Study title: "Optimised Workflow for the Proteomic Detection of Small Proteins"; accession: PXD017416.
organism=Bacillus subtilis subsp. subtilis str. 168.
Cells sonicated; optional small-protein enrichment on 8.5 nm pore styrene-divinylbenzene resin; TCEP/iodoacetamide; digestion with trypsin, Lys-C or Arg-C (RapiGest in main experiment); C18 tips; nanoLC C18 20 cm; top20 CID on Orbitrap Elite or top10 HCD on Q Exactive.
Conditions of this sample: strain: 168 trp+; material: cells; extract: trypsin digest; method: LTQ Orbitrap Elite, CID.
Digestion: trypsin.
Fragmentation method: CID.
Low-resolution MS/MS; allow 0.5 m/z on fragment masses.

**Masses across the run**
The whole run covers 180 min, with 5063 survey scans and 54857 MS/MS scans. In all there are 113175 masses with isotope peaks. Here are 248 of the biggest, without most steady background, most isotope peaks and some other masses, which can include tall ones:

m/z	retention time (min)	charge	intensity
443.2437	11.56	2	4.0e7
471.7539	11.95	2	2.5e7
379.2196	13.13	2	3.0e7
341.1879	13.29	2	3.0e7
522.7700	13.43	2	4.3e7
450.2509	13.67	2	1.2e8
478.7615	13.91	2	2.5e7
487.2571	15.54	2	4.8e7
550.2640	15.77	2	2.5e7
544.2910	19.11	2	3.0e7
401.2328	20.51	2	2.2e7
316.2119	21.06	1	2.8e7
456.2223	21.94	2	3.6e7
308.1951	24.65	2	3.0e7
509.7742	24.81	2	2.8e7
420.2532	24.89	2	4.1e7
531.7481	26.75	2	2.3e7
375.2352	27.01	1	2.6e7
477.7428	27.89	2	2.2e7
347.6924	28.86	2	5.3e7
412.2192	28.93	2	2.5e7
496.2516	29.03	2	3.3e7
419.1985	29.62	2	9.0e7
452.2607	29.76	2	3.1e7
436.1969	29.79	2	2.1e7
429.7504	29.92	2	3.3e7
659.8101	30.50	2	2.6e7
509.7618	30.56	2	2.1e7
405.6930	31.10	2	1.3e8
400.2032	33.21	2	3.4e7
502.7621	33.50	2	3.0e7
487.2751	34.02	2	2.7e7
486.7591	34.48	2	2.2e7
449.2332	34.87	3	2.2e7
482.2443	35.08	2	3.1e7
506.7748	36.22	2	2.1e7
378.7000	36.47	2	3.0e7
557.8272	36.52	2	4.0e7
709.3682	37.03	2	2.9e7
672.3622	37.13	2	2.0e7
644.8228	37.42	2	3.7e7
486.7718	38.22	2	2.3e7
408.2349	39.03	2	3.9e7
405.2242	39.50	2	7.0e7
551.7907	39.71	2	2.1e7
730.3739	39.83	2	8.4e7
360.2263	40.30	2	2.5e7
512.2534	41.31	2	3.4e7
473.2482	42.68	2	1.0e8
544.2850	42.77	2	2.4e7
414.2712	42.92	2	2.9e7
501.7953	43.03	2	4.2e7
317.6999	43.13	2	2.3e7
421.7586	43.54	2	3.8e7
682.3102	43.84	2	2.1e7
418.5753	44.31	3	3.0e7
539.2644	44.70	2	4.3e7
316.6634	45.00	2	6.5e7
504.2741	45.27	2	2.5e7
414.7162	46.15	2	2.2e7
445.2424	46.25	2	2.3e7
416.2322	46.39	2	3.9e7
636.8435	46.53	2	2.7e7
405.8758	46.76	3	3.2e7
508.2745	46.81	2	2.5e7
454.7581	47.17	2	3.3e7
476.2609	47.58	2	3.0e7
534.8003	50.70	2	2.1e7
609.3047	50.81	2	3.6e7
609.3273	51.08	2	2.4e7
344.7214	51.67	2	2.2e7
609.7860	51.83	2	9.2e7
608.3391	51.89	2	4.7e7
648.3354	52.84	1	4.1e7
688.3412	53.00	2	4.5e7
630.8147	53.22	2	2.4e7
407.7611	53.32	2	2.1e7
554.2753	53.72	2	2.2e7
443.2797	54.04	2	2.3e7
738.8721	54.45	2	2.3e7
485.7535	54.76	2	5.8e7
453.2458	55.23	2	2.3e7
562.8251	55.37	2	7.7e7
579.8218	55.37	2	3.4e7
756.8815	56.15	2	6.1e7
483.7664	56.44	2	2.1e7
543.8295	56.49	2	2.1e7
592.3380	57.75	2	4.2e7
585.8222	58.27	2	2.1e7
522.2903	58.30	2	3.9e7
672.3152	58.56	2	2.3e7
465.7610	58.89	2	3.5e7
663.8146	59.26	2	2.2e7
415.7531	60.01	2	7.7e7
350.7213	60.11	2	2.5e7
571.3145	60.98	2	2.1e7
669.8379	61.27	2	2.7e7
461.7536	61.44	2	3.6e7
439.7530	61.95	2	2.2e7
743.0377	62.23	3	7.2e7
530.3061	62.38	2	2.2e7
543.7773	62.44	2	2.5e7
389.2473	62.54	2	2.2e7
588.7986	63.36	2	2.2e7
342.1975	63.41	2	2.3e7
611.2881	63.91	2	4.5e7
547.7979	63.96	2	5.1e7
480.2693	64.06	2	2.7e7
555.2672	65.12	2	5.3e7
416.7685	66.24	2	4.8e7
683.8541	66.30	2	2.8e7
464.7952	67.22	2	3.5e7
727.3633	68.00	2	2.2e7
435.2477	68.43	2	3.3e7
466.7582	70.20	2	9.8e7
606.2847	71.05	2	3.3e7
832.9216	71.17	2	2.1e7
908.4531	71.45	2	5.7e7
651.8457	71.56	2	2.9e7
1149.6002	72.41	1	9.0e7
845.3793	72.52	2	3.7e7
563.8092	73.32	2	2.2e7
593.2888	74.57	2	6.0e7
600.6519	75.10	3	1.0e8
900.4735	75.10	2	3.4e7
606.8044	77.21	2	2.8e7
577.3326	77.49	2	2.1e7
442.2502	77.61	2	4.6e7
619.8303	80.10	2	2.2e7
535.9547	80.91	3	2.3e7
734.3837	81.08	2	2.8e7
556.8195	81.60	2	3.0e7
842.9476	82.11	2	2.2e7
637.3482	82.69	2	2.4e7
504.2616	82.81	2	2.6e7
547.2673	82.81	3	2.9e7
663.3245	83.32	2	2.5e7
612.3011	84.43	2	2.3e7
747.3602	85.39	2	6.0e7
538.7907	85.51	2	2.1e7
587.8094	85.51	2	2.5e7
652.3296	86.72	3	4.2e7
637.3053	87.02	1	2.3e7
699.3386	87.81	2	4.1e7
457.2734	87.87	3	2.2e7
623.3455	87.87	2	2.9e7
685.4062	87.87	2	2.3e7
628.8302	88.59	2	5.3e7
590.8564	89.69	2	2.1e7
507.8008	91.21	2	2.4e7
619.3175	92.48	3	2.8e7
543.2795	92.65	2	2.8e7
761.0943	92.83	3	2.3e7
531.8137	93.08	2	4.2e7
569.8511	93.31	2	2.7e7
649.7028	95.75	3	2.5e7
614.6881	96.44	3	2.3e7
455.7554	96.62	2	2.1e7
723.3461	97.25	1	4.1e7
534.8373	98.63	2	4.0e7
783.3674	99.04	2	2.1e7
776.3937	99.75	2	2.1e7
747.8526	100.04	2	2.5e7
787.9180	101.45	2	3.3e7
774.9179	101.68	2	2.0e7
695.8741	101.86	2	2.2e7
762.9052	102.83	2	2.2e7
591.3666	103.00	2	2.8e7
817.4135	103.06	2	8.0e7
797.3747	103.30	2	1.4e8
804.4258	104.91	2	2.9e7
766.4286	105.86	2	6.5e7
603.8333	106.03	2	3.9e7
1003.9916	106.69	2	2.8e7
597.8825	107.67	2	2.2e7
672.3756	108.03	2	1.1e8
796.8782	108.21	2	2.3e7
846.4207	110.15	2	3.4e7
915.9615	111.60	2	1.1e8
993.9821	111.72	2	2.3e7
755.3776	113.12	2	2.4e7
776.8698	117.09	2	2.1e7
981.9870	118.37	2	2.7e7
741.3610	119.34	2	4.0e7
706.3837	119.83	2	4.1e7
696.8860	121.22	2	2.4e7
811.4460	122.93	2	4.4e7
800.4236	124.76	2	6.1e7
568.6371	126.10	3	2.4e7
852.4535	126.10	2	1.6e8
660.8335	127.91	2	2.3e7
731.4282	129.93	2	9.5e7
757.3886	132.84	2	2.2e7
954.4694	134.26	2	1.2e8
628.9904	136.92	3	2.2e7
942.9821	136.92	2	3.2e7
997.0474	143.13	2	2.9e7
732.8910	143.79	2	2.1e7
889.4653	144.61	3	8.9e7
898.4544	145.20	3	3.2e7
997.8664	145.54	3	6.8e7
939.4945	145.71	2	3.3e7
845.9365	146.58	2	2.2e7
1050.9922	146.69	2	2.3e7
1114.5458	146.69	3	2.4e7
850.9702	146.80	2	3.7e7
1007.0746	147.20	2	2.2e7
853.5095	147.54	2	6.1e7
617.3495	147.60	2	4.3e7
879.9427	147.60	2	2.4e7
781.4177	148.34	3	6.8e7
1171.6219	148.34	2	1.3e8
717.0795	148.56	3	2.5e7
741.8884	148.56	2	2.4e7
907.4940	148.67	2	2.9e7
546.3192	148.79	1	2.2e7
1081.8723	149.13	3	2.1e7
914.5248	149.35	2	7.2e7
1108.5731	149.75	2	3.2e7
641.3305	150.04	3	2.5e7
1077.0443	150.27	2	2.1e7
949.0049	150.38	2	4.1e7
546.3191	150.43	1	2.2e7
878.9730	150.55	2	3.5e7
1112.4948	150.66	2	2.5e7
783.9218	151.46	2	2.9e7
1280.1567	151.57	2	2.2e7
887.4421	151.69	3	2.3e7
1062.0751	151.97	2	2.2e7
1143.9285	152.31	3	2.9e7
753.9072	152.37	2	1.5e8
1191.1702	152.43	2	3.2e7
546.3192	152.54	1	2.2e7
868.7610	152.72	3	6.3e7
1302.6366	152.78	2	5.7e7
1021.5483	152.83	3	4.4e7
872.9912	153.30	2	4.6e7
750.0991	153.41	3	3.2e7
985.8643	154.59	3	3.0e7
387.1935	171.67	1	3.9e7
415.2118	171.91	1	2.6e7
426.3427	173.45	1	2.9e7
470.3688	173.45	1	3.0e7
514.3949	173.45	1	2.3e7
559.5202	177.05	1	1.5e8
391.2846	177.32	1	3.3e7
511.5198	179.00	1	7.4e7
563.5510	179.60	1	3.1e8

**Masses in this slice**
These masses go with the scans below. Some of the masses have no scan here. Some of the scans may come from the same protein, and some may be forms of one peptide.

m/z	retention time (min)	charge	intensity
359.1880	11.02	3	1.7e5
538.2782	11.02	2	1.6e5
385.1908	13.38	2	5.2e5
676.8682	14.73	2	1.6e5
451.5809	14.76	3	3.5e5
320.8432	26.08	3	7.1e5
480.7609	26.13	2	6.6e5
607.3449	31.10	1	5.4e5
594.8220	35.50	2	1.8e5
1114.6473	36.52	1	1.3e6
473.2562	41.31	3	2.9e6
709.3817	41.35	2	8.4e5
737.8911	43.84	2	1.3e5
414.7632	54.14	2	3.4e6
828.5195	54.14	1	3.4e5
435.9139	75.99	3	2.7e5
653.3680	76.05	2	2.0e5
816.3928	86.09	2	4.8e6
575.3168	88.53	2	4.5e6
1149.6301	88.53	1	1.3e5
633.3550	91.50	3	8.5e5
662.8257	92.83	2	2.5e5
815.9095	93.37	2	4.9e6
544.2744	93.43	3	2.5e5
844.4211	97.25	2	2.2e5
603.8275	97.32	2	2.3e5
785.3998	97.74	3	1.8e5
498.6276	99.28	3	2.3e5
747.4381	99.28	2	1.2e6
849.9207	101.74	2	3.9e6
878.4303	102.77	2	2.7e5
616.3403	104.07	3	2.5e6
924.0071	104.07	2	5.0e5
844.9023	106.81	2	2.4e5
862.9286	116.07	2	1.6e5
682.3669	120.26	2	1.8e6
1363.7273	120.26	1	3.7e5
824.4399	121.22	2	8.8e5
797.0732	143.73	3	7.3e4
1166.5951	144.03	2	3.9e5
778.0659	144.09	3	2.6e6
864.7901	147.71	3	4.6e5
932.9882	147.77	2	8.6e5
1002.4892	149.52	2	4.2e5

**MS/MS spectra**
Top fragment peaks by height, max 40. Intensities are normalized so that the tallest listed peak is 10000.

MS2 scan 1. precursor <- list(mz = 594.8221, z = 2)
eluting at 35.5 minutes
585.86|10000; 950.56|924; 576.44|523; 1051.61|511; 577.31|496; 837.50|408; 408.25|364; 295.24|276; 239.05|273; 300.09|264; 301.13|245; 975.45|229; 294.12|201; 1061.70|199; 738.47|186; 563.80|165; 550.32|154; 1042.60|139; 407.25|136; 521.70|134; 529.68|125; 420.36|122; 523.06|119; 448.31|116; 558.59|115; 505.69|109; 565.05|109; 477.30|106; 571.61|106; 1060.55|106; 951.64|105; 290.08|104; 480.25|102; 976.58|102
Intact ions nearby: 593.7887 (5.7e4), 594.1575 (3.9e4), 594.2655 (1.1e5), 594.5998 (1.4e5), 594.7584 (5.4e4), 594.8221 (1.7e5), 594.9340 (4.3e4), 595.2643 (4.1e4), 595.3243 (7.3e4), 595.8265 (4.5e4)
Possible peptides: {"HTIVNTASFAK": "99%"}
From: Surfactin synthase subunit 2 (srfAB, Q04747)
Matched peaks: 239.05 b2, 585.86 precursor-H2O(2+), 837.50 y8, 950.56 y9, 951.64 y9+i, 1042.60 b10, 1051.61 y10

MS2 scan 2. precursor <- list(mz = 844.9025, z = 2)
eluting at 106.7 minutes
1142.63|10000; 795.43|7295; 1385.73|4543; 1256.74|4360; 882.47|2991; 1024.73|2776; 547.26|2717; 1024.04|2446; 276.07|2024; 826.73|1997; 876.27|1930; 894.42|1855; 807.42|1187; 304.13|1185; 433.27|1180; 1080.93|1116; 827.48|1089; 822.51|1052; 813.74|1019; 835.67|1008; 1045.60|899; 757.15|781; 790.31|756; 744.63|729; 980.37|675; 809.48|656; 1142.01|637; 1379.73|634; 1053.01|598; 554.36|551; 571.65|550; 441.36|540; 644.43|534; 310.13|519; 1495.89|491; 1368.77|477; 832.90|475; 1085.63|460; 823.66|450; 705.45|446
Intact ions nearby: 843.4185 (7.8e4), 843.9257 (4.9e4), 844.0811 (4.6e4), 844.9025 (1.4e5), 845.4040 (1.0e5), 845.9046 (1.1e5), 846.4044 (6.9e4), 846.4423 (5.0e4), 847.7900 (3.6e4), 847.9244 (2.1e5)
Possible peptides: {"[Carbamidomethyl]-FVENPYSPGSLMYK": "65%"}
From: Surfactin synthase subunit 2 (srfAB, Q04747), if the peptide is right
Matched peaks: 276.07 a2, 304.13 b2, 310.13 y2, 433.27 b3, 441.36 y3, 547.26 b4, 554.36 y4, 644.43 b5, 790.31 b6-NH3, 795.43 y7, 807.42 b6, 835.67 precursor-H2O(2+), 882.47 y8, 894.42 b7, 1045.60 y9, 1142.63 y10, 1256.74 y11, 1368.77 y12-NH3, 1379.73 b12, 1385.73 y12

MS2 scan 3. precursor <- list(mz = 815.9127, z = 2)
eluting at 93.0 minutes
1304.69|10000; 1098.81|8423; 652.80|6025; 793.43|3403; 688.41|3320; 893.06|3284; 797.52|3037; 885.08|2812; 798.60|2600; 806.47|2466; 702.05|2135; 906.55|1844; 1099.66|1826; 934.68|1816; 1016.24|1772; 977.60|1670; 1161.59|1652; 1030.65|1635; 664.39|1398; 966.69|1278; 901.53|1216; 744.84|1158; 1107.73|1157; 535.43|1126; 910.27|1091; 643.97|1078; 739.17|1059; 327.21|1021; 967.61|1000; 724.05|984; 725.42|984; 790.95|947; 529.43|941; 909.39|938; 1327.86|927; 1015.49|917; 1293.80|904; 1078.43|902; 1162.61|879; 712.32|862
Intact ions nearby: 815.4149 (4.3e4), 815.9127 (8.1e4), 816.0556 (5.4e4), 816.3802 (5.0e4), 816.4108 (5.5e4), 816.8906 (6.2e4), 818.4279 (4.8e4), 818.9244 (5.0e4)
Possible peptides: {"ALAAPETALEESLC[Carbamidomethyl]R": "99%"}
From: Surfactin synthase subunit 2 (srfAB, Q04747)
Matched peaks: 327.21 b4, 535.43 y4 or b6-H2O, 652.80 y11(2+), 664.39 y5, 688.41 y12(2+), 724.05 y13(2+), 725.42 b8, 793.43 y6, 906.55 y7, 967.61 b10, 977.60 y8, 1304.69 y11

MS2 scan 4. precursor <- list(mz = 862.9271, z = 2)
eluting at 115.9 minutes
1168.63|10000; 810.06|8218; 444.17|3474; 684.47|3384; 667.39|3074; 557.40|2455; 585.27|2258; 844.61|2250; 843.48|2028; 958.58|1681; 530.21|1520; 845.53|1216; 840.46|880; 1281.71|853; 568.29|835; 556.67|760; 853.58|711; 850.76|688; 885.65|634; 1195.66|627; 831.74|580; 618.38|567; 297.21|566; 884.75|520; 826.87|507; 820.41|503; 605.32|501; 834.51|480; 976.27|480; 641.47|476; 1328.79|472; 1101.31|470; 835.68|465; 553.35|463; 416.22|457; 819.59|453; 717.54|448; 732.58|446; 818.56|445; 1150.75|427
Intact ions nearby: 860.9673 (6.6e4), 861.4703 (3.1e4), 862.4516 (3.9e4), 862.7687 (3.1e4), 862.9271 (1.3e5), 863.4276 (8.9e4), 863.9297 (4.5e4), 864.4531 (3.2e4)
Possible peptides: {"[Delta:H(2)C(2)]-AGAAFLPIDPDTPEER": "40%"}
From: Surfactin synthase subunit 2 (srfAB, Q04747), if the peptide is right
Matched peaks: 297.21 b4, 444.17 b5, 530.21 y4, 557.40 b6, 585.27 y10(2+), 641.47 y11(2+), 843.48 y7, 958.58 y8, 1150.75 y10-H2O, 1168.63 y10, 1195.66 b12, 1281.71 y11

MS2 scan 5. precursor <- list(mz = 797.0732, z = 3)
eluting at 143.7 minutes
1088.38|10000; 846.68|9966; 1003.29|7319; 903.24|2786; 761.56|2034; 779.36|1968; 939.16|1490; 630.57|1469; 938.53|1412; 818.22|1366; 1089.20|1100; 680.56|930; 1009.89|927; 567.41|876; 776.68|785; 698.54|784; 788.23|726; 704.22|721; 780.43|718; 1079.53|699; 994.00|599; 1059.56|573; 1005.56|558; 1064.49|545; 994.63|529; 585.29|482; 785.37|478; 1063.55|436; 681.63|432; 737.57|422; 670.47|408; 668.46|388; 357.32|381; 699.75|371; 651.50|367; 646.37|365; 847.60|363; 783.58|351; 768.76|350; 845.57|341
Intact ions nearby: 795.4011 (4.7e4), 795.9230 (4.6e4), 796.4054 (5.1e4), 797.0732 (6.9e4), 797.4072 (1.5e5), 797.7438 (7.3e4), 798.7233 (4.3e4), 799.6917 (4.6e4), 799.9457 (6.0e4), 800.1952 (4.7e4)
Possible peptides: {"TLGIEAIGIDDNFFDLGGH[Carbamidomethyl]SLK": "55%", "TLGIEAIGIDDNFFD[Carbamidomethyl]LGGHSLK": "5%"}
These differ only in where the modification sits.
From: Surfactin synthase subunit 2 (srfAB, Q04747), if the peptide is right
Matched peaks (top candidate): 567.41 b6-H2O, 585.29 b6, 646.37 y11(2+), 680.56 b13(2+), 698.54 b7, 761.56 y13(2+), 818.22 y14(2+), 846.68 y15(2+), 903.24 y16(2+), 938.53 y17(2+), 1003.29 y18(2+), 1059.56 y19(2+), 1088.38 y20(2+)

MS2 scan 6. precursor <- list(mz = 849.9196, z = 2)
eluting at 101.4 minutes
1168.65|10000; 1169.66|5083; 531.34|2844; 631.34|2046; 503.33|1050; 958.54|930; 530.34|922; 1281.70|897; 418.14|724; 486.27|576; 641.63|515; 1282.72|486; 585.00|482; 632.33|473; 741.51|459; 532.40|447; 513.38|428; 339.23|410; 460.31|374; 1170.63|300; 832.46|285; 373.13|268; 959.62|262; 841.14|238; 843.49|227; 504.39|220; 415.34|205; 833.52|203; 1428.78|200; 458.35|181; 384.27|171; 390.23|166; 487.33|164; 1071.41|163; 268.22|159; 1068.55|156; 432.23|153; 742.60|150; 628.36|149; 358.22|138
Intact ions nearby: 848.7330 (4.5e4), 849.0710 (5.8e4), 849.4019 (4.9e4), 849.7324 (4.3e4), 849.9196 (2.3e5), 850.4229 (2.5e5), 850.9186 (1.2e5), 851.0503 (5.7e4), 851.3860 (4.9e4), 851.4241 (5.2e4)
Possible peptides: {"AGAAFLPIDPDTPEER": "99%"}
From: Surfactin synthase subunit 2 (srfAB, Q04747)
Matched peaks: 415.34 y3-H2O, 418.14 b5, 503.33 a6, 530.34 y4, 531.34 b6, 532.40 b6+i, 585.00 y10(2+), 631.34 y5, 632.33 y5+i, 641.63 y11(2+), 741.51 b8, 742.60 b8+i, 841.14 precursor-H2O(2+), 843.49 y7, 958.54 y8, 959.62 y8+i, 1068.55 b11, 1168.65 y10, 1281.70 y11, 1282.72 y11+i, 1428.78 y12

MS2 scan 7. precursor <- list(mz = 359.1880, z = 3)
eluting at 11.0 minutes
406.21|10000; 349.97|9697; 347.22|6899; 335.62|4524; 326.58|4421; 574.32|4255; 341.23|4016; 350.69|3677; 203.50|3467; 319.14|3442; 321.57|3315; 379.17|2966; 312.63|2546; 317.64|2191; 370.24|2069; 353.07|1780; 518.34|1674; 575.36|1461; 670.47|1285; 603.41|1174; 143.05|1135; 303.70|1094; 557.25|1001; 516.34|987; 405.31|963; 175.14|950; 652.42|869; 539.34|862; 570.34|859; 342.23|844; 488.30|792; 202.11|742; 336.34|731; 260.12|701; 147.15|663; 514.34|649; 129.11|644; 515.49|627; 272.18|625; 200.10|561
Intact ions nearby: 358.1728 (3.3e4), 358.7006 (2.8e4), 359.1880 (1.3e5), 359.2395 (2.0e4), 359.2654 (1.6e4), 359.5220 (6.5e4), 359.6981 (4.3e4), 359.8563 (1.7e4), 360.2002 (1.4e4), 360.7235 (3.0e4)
Possible peptides: {"ERPSSISGSR": "99%"}
From: Surfactin synthase subunit 2 (srfAB, Q04747)
Matched peaks: 175.14 y1, 203.50 y4(2+), 260.12 y5(2+), 303.70 y6(2+), 319.14 y3, 335.62 b6(2+), 347.22 y7(2+), 370.24 b7-H2O(2+), 379.17 b7(2+), 406.21 y4, 539.34 b5-H2O, 557.25 b5, 652.42 b6-H2O, 670.47 b6

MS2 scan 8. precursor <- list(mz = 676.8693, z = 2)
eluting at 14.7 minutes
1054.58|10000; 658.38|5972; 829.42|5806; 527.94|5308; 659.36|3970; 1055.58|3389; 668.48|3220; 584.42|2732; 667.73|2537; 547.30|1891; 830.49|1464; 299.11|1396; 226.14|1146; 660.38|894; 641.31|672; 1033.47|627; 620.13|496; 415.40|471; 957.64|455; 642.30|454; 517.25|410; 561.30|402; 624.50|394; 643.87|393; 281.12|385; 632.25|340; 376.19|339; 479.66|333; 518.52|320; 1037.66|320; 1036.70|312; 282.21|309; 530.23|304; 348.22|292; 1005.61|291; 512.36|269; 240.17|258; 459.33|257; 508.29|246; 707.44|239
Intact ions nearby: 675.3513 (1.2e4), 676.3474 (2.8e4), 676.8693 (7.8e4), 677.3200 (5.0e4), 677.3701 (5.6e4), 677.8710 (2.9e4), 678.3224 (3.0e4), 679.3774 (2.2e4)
Possible peptides: {"NALPKPNAAQSGGK": "99%"}
From: Surfactin synthase subunit 2 (srfAB, Q04747)
Matched peaks: 281.12 b3-H2O, 299.11 b3, 348.22 y4, 415.40 y9(2+), 527.94 y11(2+), 530.23 y6-NH3, 547.30 y6, 584.42 y12(2+), 667.73 precursor-H2O(2+), 707.44 a7, 829.42 y9, 830.49 y9+i, 957.64 y10, 1005.61 b10, 1036.70 y11-H2O, 1054.58 y11, 1055.58 y11+i

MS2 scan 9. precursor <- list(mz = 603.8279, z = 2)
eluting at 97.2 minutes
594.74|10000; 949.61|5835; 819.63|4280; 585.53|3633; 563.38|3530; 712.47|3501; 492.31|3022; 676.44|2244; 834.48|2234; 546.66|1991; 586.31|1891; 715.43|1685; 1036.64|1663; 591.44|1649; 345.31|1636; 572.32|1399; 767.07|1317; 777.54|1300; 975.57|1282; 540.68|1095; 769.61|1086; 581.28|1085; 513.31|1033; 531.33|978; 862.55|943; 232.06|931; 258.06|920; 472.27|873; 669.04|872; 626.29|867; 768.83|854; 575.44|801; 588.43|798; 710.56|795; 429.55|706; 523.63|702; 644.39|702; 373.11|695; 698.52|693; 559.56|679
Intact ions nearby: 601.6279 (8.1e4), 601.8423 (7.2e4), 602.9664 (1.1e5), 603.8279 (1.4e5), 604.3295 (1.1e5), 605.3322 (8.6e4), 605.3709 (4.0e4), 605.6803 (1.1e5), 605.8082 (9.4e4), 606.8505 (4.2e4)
Possible peptides: {"[Carbamidomethyl]-LSDGTLAFIGR": "80%"}
From: Surfactin synthase subunit 2 (srfAB, Q04747), if the peptide is right
Matched peaks: 232.06 y2, 258.06 b2, 345.31 y3, 373.11 b3, 492.31 y4, 513.31 b5-H2O, 531.33 b5, 563.38 y5, 594.74 precursor-H2O(2+), 626.29 b6-H2O, 644.39 b6, 676.44 y6, 715.43 b7, 777.54 y7, 834.48 y8, 862.55 b8, 949.61 y9, 975.57 b9, 1036.64 y10

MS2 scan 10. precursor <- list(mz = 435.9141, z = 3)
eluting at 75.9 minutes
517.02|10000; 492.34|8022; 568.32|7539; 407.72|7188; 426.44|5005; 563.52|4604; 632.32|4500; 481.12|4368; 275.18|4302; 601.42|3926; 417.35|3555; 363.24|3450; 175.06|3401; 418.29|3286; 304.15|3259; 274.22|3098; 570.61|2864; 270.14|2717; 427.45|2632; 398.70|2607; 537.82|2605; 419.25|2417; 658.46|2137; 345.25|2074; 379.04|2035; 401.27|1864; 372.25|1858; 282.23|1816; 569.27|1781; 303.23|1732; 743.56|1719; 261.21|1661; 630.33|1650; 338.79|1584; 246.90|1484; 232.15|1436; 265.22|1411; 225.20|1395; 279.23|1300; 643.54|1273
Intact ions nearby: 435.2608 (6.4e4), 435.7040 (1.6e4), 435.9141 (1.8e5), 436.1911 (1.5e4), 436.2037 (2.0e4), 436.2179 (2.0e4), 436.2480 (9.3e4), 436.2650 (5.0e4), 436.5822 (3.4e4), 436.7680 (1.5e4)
Possible peptides: {"RLSDGTLAFIGR": "99%"}
From: Surfactin synthase subunit 2 (srfAB, Q04747)
Matched peaks: 175.06 y1, 232.15 y2, 246.90 y4(2+), 265.22 b5(2+), 270.14 b2, 282.23 y5(2+), 338.79 y6(2+), 345.25 y3, 372.25 b7(2+), 398.70 b8-H2O(2+), 407.72 b8(2+), 481.12 b9(2+), 492.34 y4, 537.82 b10(2+), 563.52 y5, 630.33 b6, 743.56 b7

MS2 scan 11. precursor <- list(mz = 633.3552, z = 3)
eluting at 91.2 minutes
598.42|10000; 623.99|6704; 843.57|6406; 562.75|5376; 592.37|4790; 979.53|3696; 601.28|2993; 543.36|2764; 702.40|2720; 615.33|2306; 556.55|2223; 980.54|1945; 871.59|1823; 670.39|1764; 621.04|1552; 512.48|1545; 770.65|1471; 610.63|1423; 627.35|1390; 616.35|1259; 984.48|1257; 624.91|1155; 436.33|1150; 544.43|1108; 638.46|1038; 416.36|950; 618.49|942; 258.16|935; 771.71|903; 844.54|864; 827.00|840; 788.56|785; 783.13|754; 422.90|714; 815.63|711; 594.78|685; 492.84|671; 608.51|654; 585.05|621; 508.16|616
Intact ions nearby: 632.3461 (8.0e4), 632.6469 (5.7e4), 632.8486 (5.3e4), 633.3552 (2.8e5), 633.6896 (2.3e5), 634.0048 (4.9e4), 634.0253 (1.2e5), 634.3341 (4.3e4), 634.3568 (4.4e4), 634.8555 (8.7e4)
Possible peptides: {"LVPPGASGQLYITGQGLAR": "45%", "IVPPGASGQLYITGQGLAR": "45%"}
The sequence fits with Ile and with Leu.
From: Surfactin synthase subunit 2 (srfAB, Q04747)
Matched peaks (top candidate): 416.36 y4, 436.33 a5, 601.28 y6, 610.63 y11(2+), 627.35 precursor-H2O(3+), 702.40 y7, 770.65 b16(2+), 815.63 y8, 827.00 b17(2+), 843.57 y17(2+)

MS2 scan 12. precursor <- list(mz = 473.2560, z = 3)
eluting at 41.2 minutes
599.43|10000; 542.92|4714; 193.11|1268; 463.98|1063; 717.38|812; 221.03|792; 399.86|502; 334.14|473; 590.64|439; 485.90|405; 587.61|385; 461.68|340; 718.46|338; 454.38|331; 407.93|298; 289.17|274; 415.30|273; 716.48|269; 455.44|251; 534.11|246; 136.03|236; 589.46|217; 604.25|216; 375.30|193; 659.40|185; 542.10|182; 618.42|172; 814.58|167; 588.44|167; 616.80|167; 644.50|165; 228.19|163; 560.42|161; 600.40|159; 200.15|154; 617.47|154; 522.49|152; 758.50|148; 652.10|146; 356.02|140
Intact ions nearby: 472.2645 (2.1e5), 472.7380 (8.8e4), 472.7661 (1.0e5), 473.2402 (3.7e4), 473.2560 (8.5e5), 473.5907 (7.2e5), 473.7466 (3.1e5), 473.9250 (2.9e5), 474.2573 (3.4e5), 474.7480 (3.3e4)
Possible peptides: {"GYLNRPQLTAER": "99%"}
From: Surfactin synthase subunit 2 (srfAB, Q04747)
Matched peaks: 136.03 immonium Y, 193.11 a2, 221.03 b2, 334.14 b3, 407.93 y7(2+), 415.30 b7(2+), 485.90 y8(2+), 542.92 y9(2+), 599.43 y10(2+), 604.25 b5, 717.38 y6, 718.46 y6+i

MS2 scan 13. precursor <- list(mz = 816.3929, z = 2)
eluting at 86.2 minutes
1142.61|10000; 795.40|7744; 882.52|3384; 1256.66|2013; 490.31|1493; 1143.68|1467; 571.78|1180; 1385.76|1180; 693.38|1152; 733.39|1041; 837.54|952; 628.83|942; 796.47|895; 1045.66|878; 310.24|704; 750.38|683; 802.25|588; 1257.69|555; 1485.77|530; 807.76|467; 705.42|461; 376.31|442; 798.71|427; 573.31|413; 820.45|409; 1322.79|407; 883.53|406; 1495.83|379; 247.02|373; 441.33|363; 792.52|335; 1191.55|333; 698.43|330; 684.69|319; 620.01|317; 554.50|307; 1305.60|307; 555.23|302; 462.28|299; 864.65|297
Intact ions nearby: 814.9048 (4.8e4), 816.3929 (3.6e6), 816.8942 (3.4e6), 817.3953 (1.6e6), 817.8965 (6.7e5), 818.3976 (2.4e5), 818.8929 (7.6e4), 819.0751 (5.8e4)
Possible peptides: {"FVENPYSPGSLMYK": "99%"}
From: Surfactin synthase subunit 2 (srfAB, Q04747)
Matched peaks: 310.24 y2, 376.31 b3, 441.33 y3, 462.28 a4, 490.31 b4, 554.50 y4, 571.78 y10(2+), 620.01 y11-H2O(2+), 628.83 y11(2+), 693.38 y12(2+), 698.43 y6, 733.39 b6-NH3, 750.38 b6, 795.40 y7, 796.47 y7+i, 820.45 b7-NH3, 837.54 b7, 864.65 y8-H2O, 882.52 y8, 883.53 y8+i, 1045.66 y9, 1142.61 y10, 1143.68 y10+i, 1191.55 b11, 1256.66 y11, 1257.69 y11+i, 1305.60 b12-NH3, 1322.79 b12, 1385.76 y12, 1485.77 b13

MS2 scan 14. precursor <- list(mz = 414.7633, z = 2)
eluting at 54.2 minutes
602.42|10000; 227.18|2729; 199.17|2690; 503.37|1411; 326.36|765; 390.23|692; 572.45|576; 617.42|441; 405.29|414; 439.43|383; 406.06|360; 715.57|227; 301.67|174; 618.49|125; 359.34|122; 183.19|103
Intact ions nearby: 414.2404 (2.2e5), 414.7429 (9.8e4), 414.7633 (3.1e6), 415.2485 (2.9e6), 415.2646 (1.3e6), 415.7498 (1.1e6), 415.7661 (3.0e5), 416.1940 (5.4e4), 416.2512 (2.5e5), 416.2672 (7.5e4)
Possible peptides: {"LIVLGGEK": "98%"}
From: Surfactin synthase subunit 2 (srfAB, Q04747)
Matched peaks: 199.17 a2, 227.18 b2, 326.36 b3, 390.23 y4, 439.43 b4, 503.37 y5, 602.42 y6, 715.57 y7

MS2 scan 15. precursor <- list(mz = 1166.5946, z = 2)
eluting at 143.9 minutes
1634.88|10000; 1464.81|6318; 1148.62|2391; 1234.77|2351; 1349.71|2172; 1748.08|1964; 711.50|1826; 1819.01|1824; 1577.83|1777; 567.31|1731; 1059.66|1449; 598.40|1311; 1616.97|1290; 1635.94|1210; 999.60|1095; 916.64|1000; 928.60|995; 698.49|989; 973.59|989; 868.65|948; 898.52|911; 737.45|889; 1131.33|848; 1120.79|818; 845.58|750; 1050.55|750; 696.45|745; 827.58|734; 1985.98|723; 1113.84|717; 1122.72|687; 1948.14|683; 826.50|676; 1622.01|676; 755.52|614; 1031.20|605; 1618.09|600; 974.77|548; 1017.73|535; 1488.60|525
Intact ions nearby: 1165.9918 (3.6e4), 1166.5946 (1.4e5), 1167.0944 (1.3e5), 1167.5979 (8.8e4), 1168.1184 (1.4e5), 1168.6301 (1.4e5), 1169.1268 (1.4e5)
Possible peptides: {"TLGIEAIGIDDNFFDLGGHSLK": "99%"}
From: Surfactin synthase subunit 2 (srfAB, Q04747)
Matched peaks: 567.31 b6-H2O, 598.40 y6, 698.49 b7, 711.50 y7, 737.45 b8-H2O, 755.52 b8, 826.50 y8, 868.65 b9, 973.59 y9, 1031.20 y19(2+), 1050.55 y20-H2O(2+), 1059.66 y20(2+), 1120.79 y10, 1234.77 y11, 1349.71 y12, 1464.81 y13, 1577.83 y14, 1622.01 b15, 1634.88 y15, 1635.94 y15+i, 1748.08 y16, 1819.01 y17, 1948.14 y18, 1985.98 b19

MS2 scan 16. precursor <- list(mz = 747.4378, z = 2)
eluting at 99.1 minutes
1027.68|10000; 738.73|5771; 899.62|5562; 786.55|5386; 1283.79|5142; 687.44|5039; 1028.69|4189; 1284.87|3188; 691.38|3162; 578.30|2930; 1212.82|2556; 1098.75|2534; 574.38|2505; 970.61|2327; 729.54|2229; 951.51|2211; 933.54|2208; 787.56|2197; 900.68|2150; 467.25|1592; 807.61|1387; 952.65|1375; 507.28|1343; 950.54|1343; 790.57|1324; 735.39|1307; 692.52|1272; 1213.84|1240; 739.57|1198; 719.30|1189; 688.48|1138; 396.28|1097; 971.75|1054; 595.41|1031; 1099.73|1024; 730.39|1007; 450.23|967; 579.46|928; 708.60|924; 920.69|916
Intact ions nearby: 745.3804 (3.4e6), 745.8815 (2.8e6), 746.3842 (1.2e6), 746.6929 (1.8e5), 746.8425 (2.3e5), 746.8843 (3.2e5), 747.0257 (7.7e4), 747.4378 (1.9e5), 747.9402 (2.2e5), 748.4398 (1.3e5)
Possible peptides: {"PIANAGALVLNEALK": "99%"}
From: Surfactin synthase subunit 2 (srfAB, Q04747)
Matched peaks: 396.28 b4, 450.23 b5-NH3 or y8(2+), 467.25 b5, 507.28 b6-NH3, 574.38 y5, 578.30 b7-NH3, 579.46 b7-NH3+i, 595.41 b7, 687.44 y6, 688.48 y6+i, 691.38 b8-NH3, 692.52 b8-NH3+i, 708.60 b8, 738.73 precursor-H2O(2+), 786.55 y7, 787.56 y7+i, 790.57 b9-NH3, 807.61 b9, 899.62 y8, 900.68 y8+i, 920.69 b10, 970.61 y9, 971.75 y9+i, 1027.68 y10, 1028.69 y10+i, 1098.75 y11, 1099.73 y11+i, 1212.82 y12, 1213.84 y12+i, 1283.79 y13, 1284.87 y13+i

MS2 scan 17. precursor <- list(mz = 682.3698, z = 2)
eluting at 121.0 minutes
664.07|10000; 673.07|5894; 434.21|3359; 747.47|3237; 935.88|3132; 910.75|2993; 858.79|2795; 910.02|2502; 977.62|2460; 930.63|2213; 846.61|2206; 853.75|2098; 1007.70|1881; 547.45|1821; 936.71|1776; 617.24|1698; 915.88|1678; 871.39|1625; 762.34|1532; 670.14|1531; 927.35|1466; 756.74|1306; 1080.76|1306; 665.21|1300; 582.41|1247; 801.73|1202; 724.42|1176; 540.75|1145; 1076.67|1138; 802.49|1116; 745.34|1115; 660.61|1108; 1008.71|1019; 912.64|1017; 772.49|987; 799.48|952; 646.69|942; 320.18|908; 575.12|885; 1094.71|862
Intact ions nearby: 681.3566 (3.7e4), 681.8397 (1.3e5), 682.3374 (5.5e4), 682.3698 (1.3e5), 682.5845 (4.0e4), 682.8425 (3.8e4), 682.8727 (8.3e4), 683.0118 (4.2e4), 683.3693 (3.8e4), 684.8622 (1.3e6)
Possible peptides: {"SAEVMVSILGVMK": "99%"}
From: Surfactin synthase subunit 2 (srfAB, Q04747)
Matched peaks: 434.21 y4, 547.45 y5, 617.24 b6, 660.61 y6, 673.07 precursor-H2O(2+), 747.47 y7, 799.48 b8-H2O, 846.61 y8, 912.64 b9-H2O, 930.63 b9, 977.62 y9, 1076.67 y10

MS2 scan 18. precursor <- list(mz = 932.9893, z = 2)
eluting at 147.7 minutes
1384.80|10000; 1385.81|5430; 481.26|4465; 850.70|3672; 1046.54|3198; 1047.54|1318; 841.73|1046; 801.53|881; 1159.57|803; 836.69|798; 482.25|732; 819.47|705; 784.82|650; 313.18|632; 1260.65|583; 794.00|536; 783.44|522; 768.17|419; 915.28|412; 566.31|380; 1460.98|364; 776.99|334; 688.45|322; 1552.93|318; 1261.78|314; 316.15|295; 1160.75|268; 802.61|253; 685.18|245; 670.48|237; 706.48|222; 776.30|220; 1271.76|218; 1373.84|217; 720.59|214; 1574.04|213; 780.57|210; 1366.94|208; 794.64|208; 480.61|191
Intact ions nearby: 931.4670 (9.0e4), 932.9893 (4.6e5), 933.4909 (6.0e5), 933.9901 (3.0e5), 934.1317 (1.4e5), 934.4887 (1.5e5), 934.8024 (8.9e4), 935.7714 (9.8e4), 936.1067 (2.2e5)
Possible peptides: {"YQLSLTLPSHMIPAFF": "99%"}
From: Surfactin synthase subunit 2 (srfAB, Q04747)
Matched peaks: 313.18 y2, 481.26 y4, 482.25 y4+i, 688.45 b6-H2O, 706.48 b6, 776.99 b14(2+), 801.53 b7-H2O, 819.47 b7, 850.70 b15(2+), 1046.54 y9, 1047.54 y9+i, 1159.57 y10, 1160.75 y10+i, 1260.65 y11, 1261.78 y11+i, 1271.76 b11, 1373.84 y12, 1384.80 b12, 1385.81 b12+i, 1552.93 b14

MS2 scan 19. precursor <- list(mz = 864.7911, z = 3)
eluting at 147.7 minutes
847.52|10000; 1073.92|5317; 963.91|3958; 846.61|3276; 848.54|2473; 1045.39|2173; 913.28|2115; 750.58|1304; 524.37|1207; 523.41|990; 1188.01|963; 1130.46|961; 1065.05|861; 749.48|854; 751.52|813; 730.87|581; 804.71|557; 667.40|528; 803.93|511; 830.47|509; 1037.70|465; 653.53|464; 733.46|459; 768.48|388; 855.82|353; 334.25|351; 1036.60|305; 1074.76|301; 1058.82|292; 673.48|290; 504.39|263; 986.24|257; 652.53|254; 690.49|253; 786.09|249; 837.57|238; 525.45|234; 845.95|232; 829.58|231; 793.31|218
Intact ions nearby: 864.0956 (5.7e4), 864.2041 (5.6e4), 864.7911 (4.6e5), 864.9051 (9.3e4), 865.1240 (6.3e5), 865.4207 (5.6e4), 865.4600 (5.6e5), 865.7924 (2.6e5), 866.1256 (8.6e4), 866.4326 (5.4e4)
Possible peptides: {"AFDLGYTSMFPVLLGGGELHIVQK": "90%"}
From: Surfactin synthase subunit 2 (srfAB, Q04747)
Matched peaks: 334.25 b3, 504.39 b5, 667.40 b6, 730.87 y14(2+), 750.58 b7-H2O, 751.52 b7-H2O+i, 768.48 b7, 803.93 y15(2+), 837.57 b8-H2O, 913.28 y17(2+), 963.91 y18(2+), 1037.70 y10, 1045.39 y19(2+), 1065.05 y20-H2O(2+) or y20-NH3(2+), 1073.92 y20(2+), 1130.46 y21(2+), 1188.01 y22(2+)

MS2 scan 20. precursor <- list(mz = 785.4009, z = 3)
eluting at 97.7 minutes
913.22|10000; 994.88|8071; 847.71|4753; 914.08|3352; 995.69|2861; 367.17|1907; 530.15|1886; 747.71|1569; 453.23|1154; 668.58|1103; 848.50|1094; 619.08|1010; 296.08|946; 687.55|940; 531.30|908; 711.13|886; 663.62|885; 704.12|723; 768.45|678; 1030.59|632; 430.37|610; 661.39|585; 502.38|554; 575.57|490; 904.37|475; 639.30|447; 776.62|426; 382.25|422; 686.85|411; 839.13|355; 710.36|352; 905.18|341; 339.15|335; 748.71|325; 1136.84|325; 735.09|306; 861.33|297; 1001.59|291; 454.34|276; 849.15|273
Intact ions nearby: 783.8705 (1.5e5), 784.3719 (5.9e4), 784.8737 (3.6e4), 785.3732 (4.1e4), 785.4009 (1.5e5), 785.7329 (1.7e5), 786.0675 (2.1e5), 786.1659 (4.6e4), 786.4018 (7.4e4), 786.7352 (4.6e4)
Possible peptides: {"[Gln->pyro-Glu]-QLAAYMEASAVSGGHQVLKPADK": "90%"}
From: Surfactin synthase subunit 2 (srfAB, Q04747)
Matched peaks: 296.08 b3, 339.15 a4, 367.17 b4, 430.37 y4, 530.15 b5, 575.57 y11(2+), 619.08 y12(2+), 661.39 b6, 663.62 y19(3+), 668.58 y13(2+), 704.12 y14(2+), 711.13 y21(3+), 747.71 y15(2+), 847.71 y17(2+), 861.33 b8, 913.22 y18(2+), 994.88 y19(2+)

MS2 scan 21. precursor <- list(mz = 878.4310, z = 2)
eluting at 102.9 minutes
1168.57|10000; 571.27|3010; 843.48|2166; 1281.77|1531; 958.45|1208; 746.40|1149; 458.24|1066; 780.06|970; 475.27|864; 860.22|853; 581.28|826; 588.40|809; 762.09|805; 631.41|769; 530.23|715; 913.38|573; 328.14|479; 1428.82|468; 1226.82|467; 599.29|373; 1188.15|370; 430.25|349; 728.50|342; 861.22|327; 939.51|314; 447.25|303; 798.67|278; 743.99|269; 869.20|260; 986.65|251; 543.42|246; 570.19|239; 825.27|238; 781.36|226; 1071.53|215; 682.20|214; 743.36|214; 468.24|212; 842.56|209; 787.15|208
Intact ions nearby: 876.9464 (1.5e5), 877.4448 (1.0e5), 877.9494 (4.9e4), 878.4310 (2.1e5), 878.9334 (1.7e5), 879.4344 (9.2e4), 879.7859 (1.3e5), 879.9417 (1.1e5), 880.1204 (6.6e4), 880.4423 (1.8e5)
Possible peptides: {"[Carbamidomethyl]-AGAAFLPIDPDTPEER": "40%"}
From: Surfactin synthase subunit 2 (srfAB, Q04747), if the peptide is right
Matched peaks: 328.14 b4, 447.25 a5, 458.24 b5-NH3, 475.27 b5, 530.23 y4, 588.40 b6, 631.41 y5, 728.50 y6-H2O, 746.40 y6, 798.67 b8, 843.48 y7, 958.45 y8, 1071.53 y9, 1168.57 y10, 1226.82 b12, 1281.77 y11, 1428.82 y12

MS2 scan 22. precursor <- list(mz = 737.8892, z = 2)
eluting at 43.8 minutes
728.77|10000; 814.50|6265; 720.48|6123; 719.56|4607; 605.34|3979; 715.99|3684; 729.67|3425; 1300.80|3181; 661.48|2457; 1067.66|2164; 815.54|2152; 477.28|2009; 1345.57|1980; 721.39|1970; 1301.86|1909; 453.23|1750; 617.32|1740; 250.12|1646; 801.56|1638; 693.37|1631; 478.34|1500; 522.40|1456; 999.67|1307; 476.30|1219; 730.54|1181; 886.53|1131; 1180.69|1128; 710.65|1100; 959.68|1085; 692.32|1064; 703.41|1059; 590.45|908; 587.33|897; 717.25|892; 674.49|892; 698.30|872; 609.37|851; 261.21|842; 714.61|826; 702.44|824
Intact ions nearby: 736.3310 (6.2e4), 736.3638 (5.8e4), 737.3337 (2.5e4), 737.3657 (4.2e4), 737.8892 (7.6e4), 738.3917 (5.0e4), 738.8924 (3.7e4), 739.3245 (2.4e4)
Possible peptides: {"[Carbamidomethyl]-GYLNRPQLTAER": "35%"}
From: Surfactin synthase subunit 2 (srfAB, Q04747), if the peptide is right
Matched peaks: 250.12 a2, 261.21 b2-NH3, 476.30 y4, 590.45 y10-H2O(2+), 661.48 b5, 728.77 precursor-H2O(2+), 814.50 y7, 815.54 y7+i, 886.53 b7, 999.67 b8, 1067.66 y9-NH3, 1180.69 y10-NH3, 1300.80 b11, 1301.86 b11+i

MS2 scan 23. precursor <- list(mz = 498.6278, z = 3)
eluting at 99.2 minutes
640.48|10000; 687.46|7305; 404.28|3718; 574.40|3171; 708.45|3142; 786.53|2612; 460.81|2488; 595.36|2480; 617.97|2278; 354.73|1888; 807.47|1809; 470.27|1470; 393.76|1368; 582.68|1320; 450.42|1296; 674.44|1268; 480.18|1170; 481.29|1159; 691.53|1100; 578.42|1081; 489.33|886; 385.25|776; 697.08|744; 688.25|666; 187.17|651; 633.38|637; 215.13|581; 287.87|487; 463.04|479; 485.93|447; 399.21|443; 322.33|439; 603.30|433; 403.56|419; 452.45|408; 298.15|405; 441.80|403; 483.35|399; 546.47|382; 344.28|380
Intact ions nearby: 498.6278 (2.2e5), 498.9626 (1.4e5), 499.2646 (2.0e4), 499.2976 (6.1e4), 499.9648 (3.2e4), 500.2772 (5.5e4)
Same neutral mass as scan 16, in a different charge state and at about the same time. Recurring here: that scan's b7, b8, b9, y5, y6 and y7.
Possible peptides: {"PIANAGALVLNEALK": "90%"}
From: Surfactin synthase subunit 2 (srfAB, Q04747)
Matched peaks: 287.87 y5(2+), 298.15 b7(2+), 344.28 y6(2+), 354.73 b8(2+), 393.76 y7(2+), 404.28 b9(2+), 450.42 y8(2+), 460.81 b10(2+), 485.93 y9(2+), 574.40 y5, 582.68 b12(2+), 595.36 b7, 617.97 b13(2+), 633.38 y13-H2O(2+), 674.44 b14(2+), 687.46 y6, 708.45 b8, 786.53 y7, 807.47 b9

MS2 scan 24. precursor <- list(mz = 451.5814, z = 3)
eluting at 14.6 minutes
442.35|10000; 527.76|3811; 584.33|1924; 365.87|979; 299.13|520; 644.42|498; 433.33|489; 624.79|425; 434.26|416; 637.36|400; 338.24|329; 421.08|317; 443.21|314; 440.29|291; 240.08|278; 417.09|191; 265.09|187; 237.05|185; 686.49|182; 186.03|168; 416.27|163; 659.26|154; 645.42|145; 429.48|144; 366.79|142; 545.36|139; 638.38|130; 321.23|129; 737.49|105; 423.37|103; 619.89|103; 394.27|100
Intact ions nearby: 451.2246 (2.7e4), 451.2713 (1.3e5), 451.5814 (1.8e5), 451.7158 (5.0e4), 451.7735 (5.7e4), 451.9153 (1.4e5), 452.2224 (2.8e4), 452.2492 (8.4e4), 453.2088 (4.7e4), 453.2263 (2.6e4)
Same neutral mass as scan 8, at another charge and at about the same time. The peaks in common include scan 8's b3, y11(2+) and y12(2+).
Possible peptides: {"NALPKPNAAQSGGK": "90%"}
From: Surfactin synthase subunit 2 (srfAB, Q04747)
Matched peaks: 299.13 b3, 527.76 y11(2+), 584.33 y12(2+)

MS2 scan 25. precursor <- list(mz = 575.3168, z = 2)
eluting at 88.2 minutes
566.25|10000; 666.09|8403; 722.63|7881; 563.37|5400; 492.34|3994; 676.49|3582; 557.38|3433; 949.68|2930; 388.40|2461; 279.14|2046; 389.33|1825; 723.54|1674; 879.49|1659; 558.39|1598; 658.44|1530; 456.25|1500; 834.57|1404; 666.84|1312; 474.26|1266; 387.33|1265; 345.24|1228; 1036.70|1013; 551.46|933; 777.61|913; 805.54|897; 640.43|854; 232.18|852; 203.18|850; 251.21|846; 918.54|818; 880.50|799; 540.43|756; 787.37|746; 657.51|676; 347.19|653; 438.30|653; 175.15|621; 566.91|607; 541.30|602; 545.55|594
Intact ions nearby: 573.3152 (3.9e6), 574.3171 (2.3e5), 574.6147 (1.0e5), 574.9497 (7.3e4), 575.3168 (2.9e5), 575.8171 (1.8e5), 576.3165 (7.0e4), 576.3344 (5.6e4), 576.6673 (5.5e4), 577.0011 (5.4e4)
Against scan 10, this peptide measures about 156.10 Da lighter. Shared peaks include that scan's y1, y2, y4 and y5. Shifted by that mass: that scan's b6 to 474.26 (b5 here).
Possible peptides: {"LSDGTLAFIGR": "99%"}
From: Surfactin synthase subunit 2 (srfAB, Q04747)
Matched peaks: 175.15 y1, 232.18 y2, 345.24 y3 or a4, 456.25 b5-H2O, 474.26 b5, 492.34 y4, 545.55 y5-H2O, 563.37 y5, 566.25 precursor-H2O(2+), 640.43 b7-H2O, 658.44 b7, 676.49 y6, 777.61 y7, 787.37 b8-H2O, 805.54 b8, 834.57 y8, 918.54 b9, 949.68 y9, 1036.70 y10

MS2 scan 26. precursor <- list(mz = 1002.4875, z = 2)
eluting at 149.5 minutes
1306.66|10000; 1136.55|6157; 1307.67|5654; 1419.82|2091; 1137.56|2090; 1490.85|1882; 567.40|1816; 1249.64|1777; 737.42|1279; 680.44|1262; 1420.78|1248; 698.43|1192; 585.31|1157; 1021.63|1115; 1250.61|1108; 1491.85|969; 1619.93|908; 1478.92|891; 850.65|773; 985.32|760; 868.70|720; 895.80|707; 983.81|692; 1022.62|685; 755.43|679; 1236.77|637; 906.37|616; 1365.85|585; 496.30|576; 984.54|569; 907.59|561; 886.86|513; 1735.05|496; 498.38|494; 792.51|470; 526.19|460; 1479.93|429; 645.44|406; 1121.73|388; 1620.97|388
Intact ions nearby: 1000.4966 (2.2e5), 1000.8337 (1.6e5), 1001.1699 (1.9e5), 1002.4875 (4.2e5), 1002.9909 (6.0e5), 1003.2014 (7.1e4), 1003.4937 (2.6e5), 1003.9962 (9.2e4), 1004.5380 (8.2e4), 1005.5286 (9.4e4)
Relative to scan 15, this peptide measures about 328.21 Da lighter. Recurring here: scan 15's b7, b8 and b9. Moved by the same mass: that scan's y8 to 498.38 (y5 here), y9 to 645.44 (y6 here), y10 to 792.51 (y7 here), y11 to 906.37 (y8 here), y12 to 1021.63 (y9 here).
Possible peptides: {"TLGIEAIGIDDNFFDLGGH": "99%"}
From: Surfactin synthase subunit 2 (srfAB, Q04747)
Matched peaks: 496.30 b5-H2O, 498.38 y5, 567.40 b6-H2O, 585.31 b6, 645.44 y6, 680.44 b7-H2O, 698.43 b7, 737.42 b8-H2O, 755.43 b8, 792.51 y7, 850.65 b9-H2O, 868.70 b9, 895.80 y17(2+), 906.37 y8, 983.81 b10, 1021.63 y9, 1022.62 y9+i, 1136.55 y10, 1137.56 y10+i, 1249.64 y11, 1250.61 y11+i, 1306.66 y12, 1307.67 y12+i, 1419.82 y13, 1420.78 y13+i, 1478.92 a14, 1490.85 y14, 1491.85 y14+i, 1619.93 y15, 1620.97 y15+i, 1735.05 b16

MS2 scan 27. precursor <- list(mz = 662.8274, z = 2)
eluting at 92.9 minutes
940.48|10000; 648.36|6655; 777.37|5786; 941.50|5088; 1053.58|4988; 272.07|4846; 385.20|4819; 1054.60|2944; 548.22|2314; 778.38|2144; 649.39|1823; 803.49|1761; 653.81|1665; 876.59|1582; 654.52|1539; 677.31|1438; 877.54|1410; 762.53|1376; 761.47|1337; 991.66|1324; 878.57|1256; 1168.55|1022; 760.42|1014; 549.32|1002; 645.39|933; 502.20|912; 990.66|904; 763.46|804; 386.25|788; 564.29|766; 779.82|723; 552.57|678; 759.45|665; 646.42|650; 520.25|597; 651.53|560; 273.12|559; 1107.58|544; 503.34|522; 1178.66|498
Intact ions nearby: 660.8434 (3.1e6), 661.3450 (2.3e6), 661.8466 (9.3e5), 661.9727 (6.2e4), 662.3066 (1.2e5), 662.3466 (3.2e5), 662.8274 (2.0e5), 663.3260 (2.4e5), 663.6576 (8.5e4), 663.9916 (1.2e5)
Possible peptides: {"[Carbamidomethyl]-VDLYEPDAFAK": "85%"}
From: Surfactin synthase subunit 2 (srfAB, Q04747)
Matched peaks: 272.07 b2, 385.20 b3, 386.25 b3+i, 520.25 a4, 548.22 b4, 549.32 b4+i, 648.36 y6, 649.39 y6+i, 653.81 precursor-H2O(2+), 677.31 b5, 759.45 y7-H2O, 760.42 y7-NH3, 777.37 y7, 778.38 y7+i, 940.48 y8, 941.50 y8+i, 1053.58 y9, 1054.60 y9+i, 1107.58 b9, 1168.55 y10, 1178.66 b10

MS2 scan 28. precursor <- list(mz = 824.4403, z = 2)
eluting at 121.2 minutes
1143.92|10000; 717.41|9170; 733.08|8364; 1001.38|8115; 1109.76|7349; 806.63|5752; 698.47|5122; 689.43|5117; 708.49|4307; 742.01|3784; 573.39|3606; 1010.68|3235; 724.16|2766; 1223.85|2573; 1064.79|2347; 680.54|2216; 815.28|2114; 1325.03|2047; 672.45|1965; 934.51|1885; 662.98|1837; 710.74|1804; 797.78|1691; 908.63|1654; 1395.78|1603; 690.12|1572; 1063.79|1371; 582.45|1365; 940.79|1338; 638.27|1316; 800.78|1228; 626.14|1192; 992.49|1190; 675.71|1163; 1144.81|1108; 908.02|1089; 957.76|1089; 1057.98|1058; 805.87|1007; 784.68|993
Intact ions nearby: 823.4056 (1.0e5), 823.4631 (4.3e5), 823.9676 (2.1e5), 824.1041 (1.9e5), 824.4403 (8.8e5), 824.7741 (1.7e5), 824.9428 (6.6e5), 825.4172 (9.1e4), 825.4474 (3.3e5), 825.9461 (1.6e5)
Possible peptides: {"LTPSLFHTIVNTASF": "99%"}
From: Surfactin synthase subunit 2 (srfAB, Q04747)
Matched peaks: 638.27 y6, 662.98 b12(2+), 698.47 b13(2+), 717.41 y13(2+), 742.01 b14(2+), 1010.68 b9, 1109.76 b10, 1223.85 b11, 1325.03 b12, 1395.78 b13

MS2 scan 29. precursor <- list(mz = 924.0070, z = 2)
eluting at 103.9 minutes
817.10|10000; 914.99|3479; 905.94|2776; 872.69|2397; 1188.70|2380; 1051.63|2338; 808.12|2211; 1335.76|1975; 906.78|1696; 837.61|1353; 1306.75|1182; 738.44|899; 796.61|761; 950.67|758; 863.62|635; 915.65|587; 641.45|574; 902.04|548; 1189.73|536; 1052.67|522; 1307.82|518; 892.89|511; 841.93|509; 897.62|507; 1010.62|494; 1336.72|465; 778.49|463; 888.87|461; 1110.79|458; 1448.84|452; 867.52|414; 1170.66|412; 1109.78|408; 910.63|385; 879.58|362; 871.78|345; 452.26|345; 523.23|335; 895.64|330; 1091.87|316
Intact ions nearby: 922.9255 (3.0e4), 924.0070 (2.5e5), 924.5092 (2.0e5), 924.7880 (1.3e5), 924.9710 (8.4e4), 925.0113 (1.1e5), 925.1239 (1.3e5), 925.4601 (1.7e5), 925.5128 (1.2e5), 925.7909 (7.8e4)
Compared with scan 28, the neutral mass is about 199.13 Da heavier. The peaks in common include scan 28's b9 and b10. Shifted by that mass, divided by the ion's charge: that scan's y6 to 837.61 (y8 here), y13(2+) to 817.10 (y15(2+) here).
Possible peptides: {"LTPSLFHTIVNTASFAK": "99%"}
From: Surfactin synthase subunit 2 (srfAB, Q04747)
Matched peaks: 452.26 y4, 523.23 y5, 641.45 b6-H2O, 738.44 y7, 778.49 b7-H2O, 796.61 b7, 808.12 y15-H2O(2+), 817.10 y15(2+), 837.61 y8, 867.52 y16(2+), 879.58 b8-H2O, 897.62 b8, 914.99 precursor-H2O(2+), 950.67 y9, 1010.62 b9, 1051.63 y10, 1052.67 y10+i, 1109.78 b10, 1170.66 y11-H2O, 1188.70 y11, 1189.73 y11+i, 1306.75 b12-H2O, 1335.76 y12, 1336.72 y12+i, 1448.84 y13

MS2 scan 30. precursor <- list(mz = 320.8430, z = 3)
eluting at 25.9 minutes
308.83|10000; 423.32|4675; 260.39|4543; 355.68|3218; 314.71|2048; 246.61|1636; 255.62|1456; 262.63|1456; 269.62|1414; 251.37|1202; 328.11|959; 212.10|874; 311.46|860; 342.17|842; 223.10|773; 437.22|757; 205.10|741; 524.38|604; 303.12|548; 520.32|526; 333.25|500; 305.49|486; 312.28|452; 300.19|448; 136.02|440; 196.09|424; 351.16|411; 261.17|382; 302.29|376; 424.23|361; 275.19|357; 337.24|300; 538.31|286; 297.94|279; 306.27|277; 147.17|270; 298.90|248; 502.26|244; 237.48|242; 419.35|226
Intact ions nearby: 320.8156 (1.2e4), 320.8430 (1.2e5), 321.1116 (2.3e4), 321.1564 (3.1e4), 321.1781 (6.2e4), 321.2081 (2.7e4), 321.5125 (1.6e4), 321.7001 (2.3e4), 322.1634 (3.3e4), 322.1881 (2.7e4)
Possible peptides: {"EHGITYIK": "99%"}
From: Surfactin synthase subunit 2 (srfAB, Q04747)
Matched peaks: 136.02 immonium Y, 147.17 y1, 212.10 y3(2+), 260.39 y2, 262.63 y4(2+), 269.62 b5(2+), 342.17 b6-H2O(2+), 423.32 y3, 424.23 y3+i, 437.22 b4, 524.38 y4, 538.31 b5

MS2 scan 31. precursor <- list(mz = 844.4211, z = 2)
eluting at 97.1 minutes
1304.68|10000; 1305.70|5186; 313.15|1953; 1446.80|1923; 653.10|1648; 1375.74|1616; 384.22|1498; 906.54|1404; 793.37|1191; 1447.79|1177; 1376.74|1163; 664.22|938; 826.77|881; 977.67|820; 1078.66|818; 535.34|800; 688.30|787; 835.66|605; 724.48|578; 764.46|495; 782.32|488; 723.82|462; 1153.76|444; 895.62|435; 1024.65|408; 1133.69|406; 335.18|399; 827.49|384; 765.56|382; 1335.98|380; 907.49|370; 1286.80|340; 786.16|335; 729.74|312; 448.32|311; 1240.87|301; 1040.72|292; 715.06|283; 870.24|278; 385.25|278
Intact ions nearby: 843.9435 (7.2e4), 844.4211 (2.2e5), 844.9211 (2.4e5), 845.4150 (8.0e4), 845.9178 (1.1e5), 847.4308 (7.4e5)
Against scan 3, the neutral mass is about 57.02 Da heavier. Shared peaks include scan 3's y5, y6, y7, y8, y11, y11(2+), y12(2+) and y13(2+). Moved by the same mass: scan 3's b4 to 384.22, b8 to 782.32, b10 to 1024.65.
Possible peptides: {"[Carbamidomethyl]-ALAAPETALEESLC[Carbamidomethyl]R": "70%"}
From: Surfactin synthase subunit 2 (srfAB, Q04747), if the peptide is right
Matched peaks: 313.15 b3, 335.18 y2, 384.22 b4, 385.25 b4+i, 448.32 y3, 535.34 y4, 653.10 y11(2+), 664.22 y5, 688.30 y12(2+), 715.06 y13-H2O(2+), 723.82 y13(2+), 764.46 b8-H2O, 782.32 b8, 793.37 y6, 835.66 precursor-H2O(2+), 895.62 b9, 906.54 y7, 907.49 y7+i, 977.67 y8, 1024.65 b10, 1078.66 y9, 1153.76 b11, 1240.87 b12, 1286.80 y11-H2O, 1304.68 y11, 1305.70 y11+i, 1375.74 y12, 1376.74 y12+i, 1446.80 y13, 1447.79 y13+i

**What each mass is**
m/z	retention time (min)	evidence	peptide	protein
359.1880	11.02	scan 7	ERPSSISGSR	srfAB
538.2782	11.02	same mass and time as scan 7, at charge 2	ERPSSISGSR	srfAB
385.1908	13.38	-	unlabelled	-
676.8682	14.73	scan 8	NALPKPNAAQSGGK	srfAB
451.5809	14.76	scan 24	NALPKPNAAQSGGK	srfAB
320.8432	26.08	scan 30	EHGITYIK	srfAB
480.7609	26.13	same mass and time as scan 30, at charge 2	EHGITYIK	srfAB
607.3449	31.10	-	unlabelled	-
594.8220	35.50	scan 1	HTIVNTASFAK	srfAB
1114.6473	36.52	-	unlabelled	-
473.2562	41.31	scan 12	GYLNRPQLTAER	srfAB
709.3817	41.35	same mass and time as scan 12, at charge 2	GYLNRPQLTAER	srfAB
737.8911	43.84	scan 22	[Carbamidomethyl]-GYLNRPQLTAER (only a guess)	srfAB, if the peptide is right
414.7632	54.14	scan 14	LIVLGGEK	srfAB
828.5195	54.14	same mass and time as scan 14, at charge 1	LIVLGGEK	srfAB
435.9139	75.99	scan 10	RLSDGTLAFIGR	srfAB
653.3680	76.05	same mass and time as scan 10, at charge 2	RLSDGTLAFIGR	srfAB
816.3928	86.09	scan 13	FVENPYSPGSLMYK	srfAB
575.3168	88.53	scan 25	LSDGTLAFIGR	srfAB
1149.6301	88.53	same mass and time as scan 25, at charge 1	LSDGTLAFIGR	srfAB
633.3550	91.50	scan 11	LVPPGASGQLYITGQGLAR (I or L uncertain)	srfAB
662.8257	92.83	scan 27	[Carbamidomethyl]-VDLYEPDAFAK	srfAB
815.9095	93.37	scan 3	ALAAPETALEESLC[Carbamidomethyl]R	srfAB
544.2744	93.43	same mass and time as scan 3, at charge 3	ALAAPETALEESLC[Carbamidomethyl]R	srfAB
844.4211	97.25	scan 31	[Carbamidomethyl]-ALAAPETALEESLC[Carbamidomethyl]R (uncertain)	srfAB, if the peptide is right
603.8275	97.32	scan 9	[Carbamidomethyl]-LSDGTLAFIGR (uncertain)	srfAB, if the peptide is right
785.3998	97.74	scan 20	[Gln->pyro-Glu]-QLAAYMEASAVSGGHQVLKPADK	srfAB
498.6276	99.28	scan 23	PIANAGALVLNEALK	srfAB
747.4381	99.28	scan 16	PIANAGALVLNEALK	srfAB
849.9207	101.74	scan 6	AGAAFLPIDPDTPEER	srfAB
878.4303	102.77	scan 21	[Carbamidomethyl]-AGAAFLPIDPDTPEER (only a guess)	srfAB, if the peptide is right
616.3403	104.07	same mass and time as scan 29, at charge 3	LTPSLFHTIVNTASFAK	srfAB
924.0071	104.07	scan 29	LTPSLFHTIVNTASFAK	srfAB
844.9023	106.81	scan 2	[Carbamidomethyl]-FVENPYSPGSLMYK (uncertain)	srfAB, if the peptide is right
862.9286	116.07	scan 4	[Delta:H(2)C(2)]-AGAAFLPIDPDTPEER (only a guess)	srfAB, if the peptide is right
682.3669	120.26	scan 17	SAEVMVSILGVMK	srfAB
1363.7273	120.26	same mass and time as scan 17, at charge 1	SAEVMVSILGVMK	srfAB
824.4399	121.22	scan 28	LTPSLFHTIVNTASF	srfAB
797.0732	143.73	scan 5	TLGIEAIGIDDNFFDLGGH[Carbamidomethyl]SLK (uncertain)	srfAB, if the peptide is right
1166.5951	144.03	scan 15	TLGIEAIGIDDNFFDLGGHSLK	srfAB
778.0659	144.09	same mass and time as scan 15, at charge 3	TLGIEAIGIDDNFFDLGGHSLK	srfAB
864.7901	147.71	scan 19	AFDLGYTSMFPVLLGGGELHIVQK	srfAB
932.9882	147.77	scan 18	YQLSLTLPSHMIPAFF	srfAB
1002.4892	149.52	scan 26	TLGIEAIGIDDNFFDLGGH	srfAB

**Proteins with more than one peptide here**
- Scans 1, 3, 6, 7, 8, 10, 11, 12, 13, 14, 15, 16, 17, 18, 19, 20, 23, 24, 25, 26, 27, 28, 29 and 30: 22 peptides of Surfactin synthase subunit 2 (srfAB, Q04747). These scans cover residues 1556-1584, 1628-1637, 1688-1711, 1726-1750, 1759-1766, 1802-1812, 1819-1878, 1885-1896, 1956-1971, 1988-2016, 2021-2042 and 2071-2093 of its 3583 residues. Scans 2, 4, 5, 9, 21, 22 and 31 may belong here too.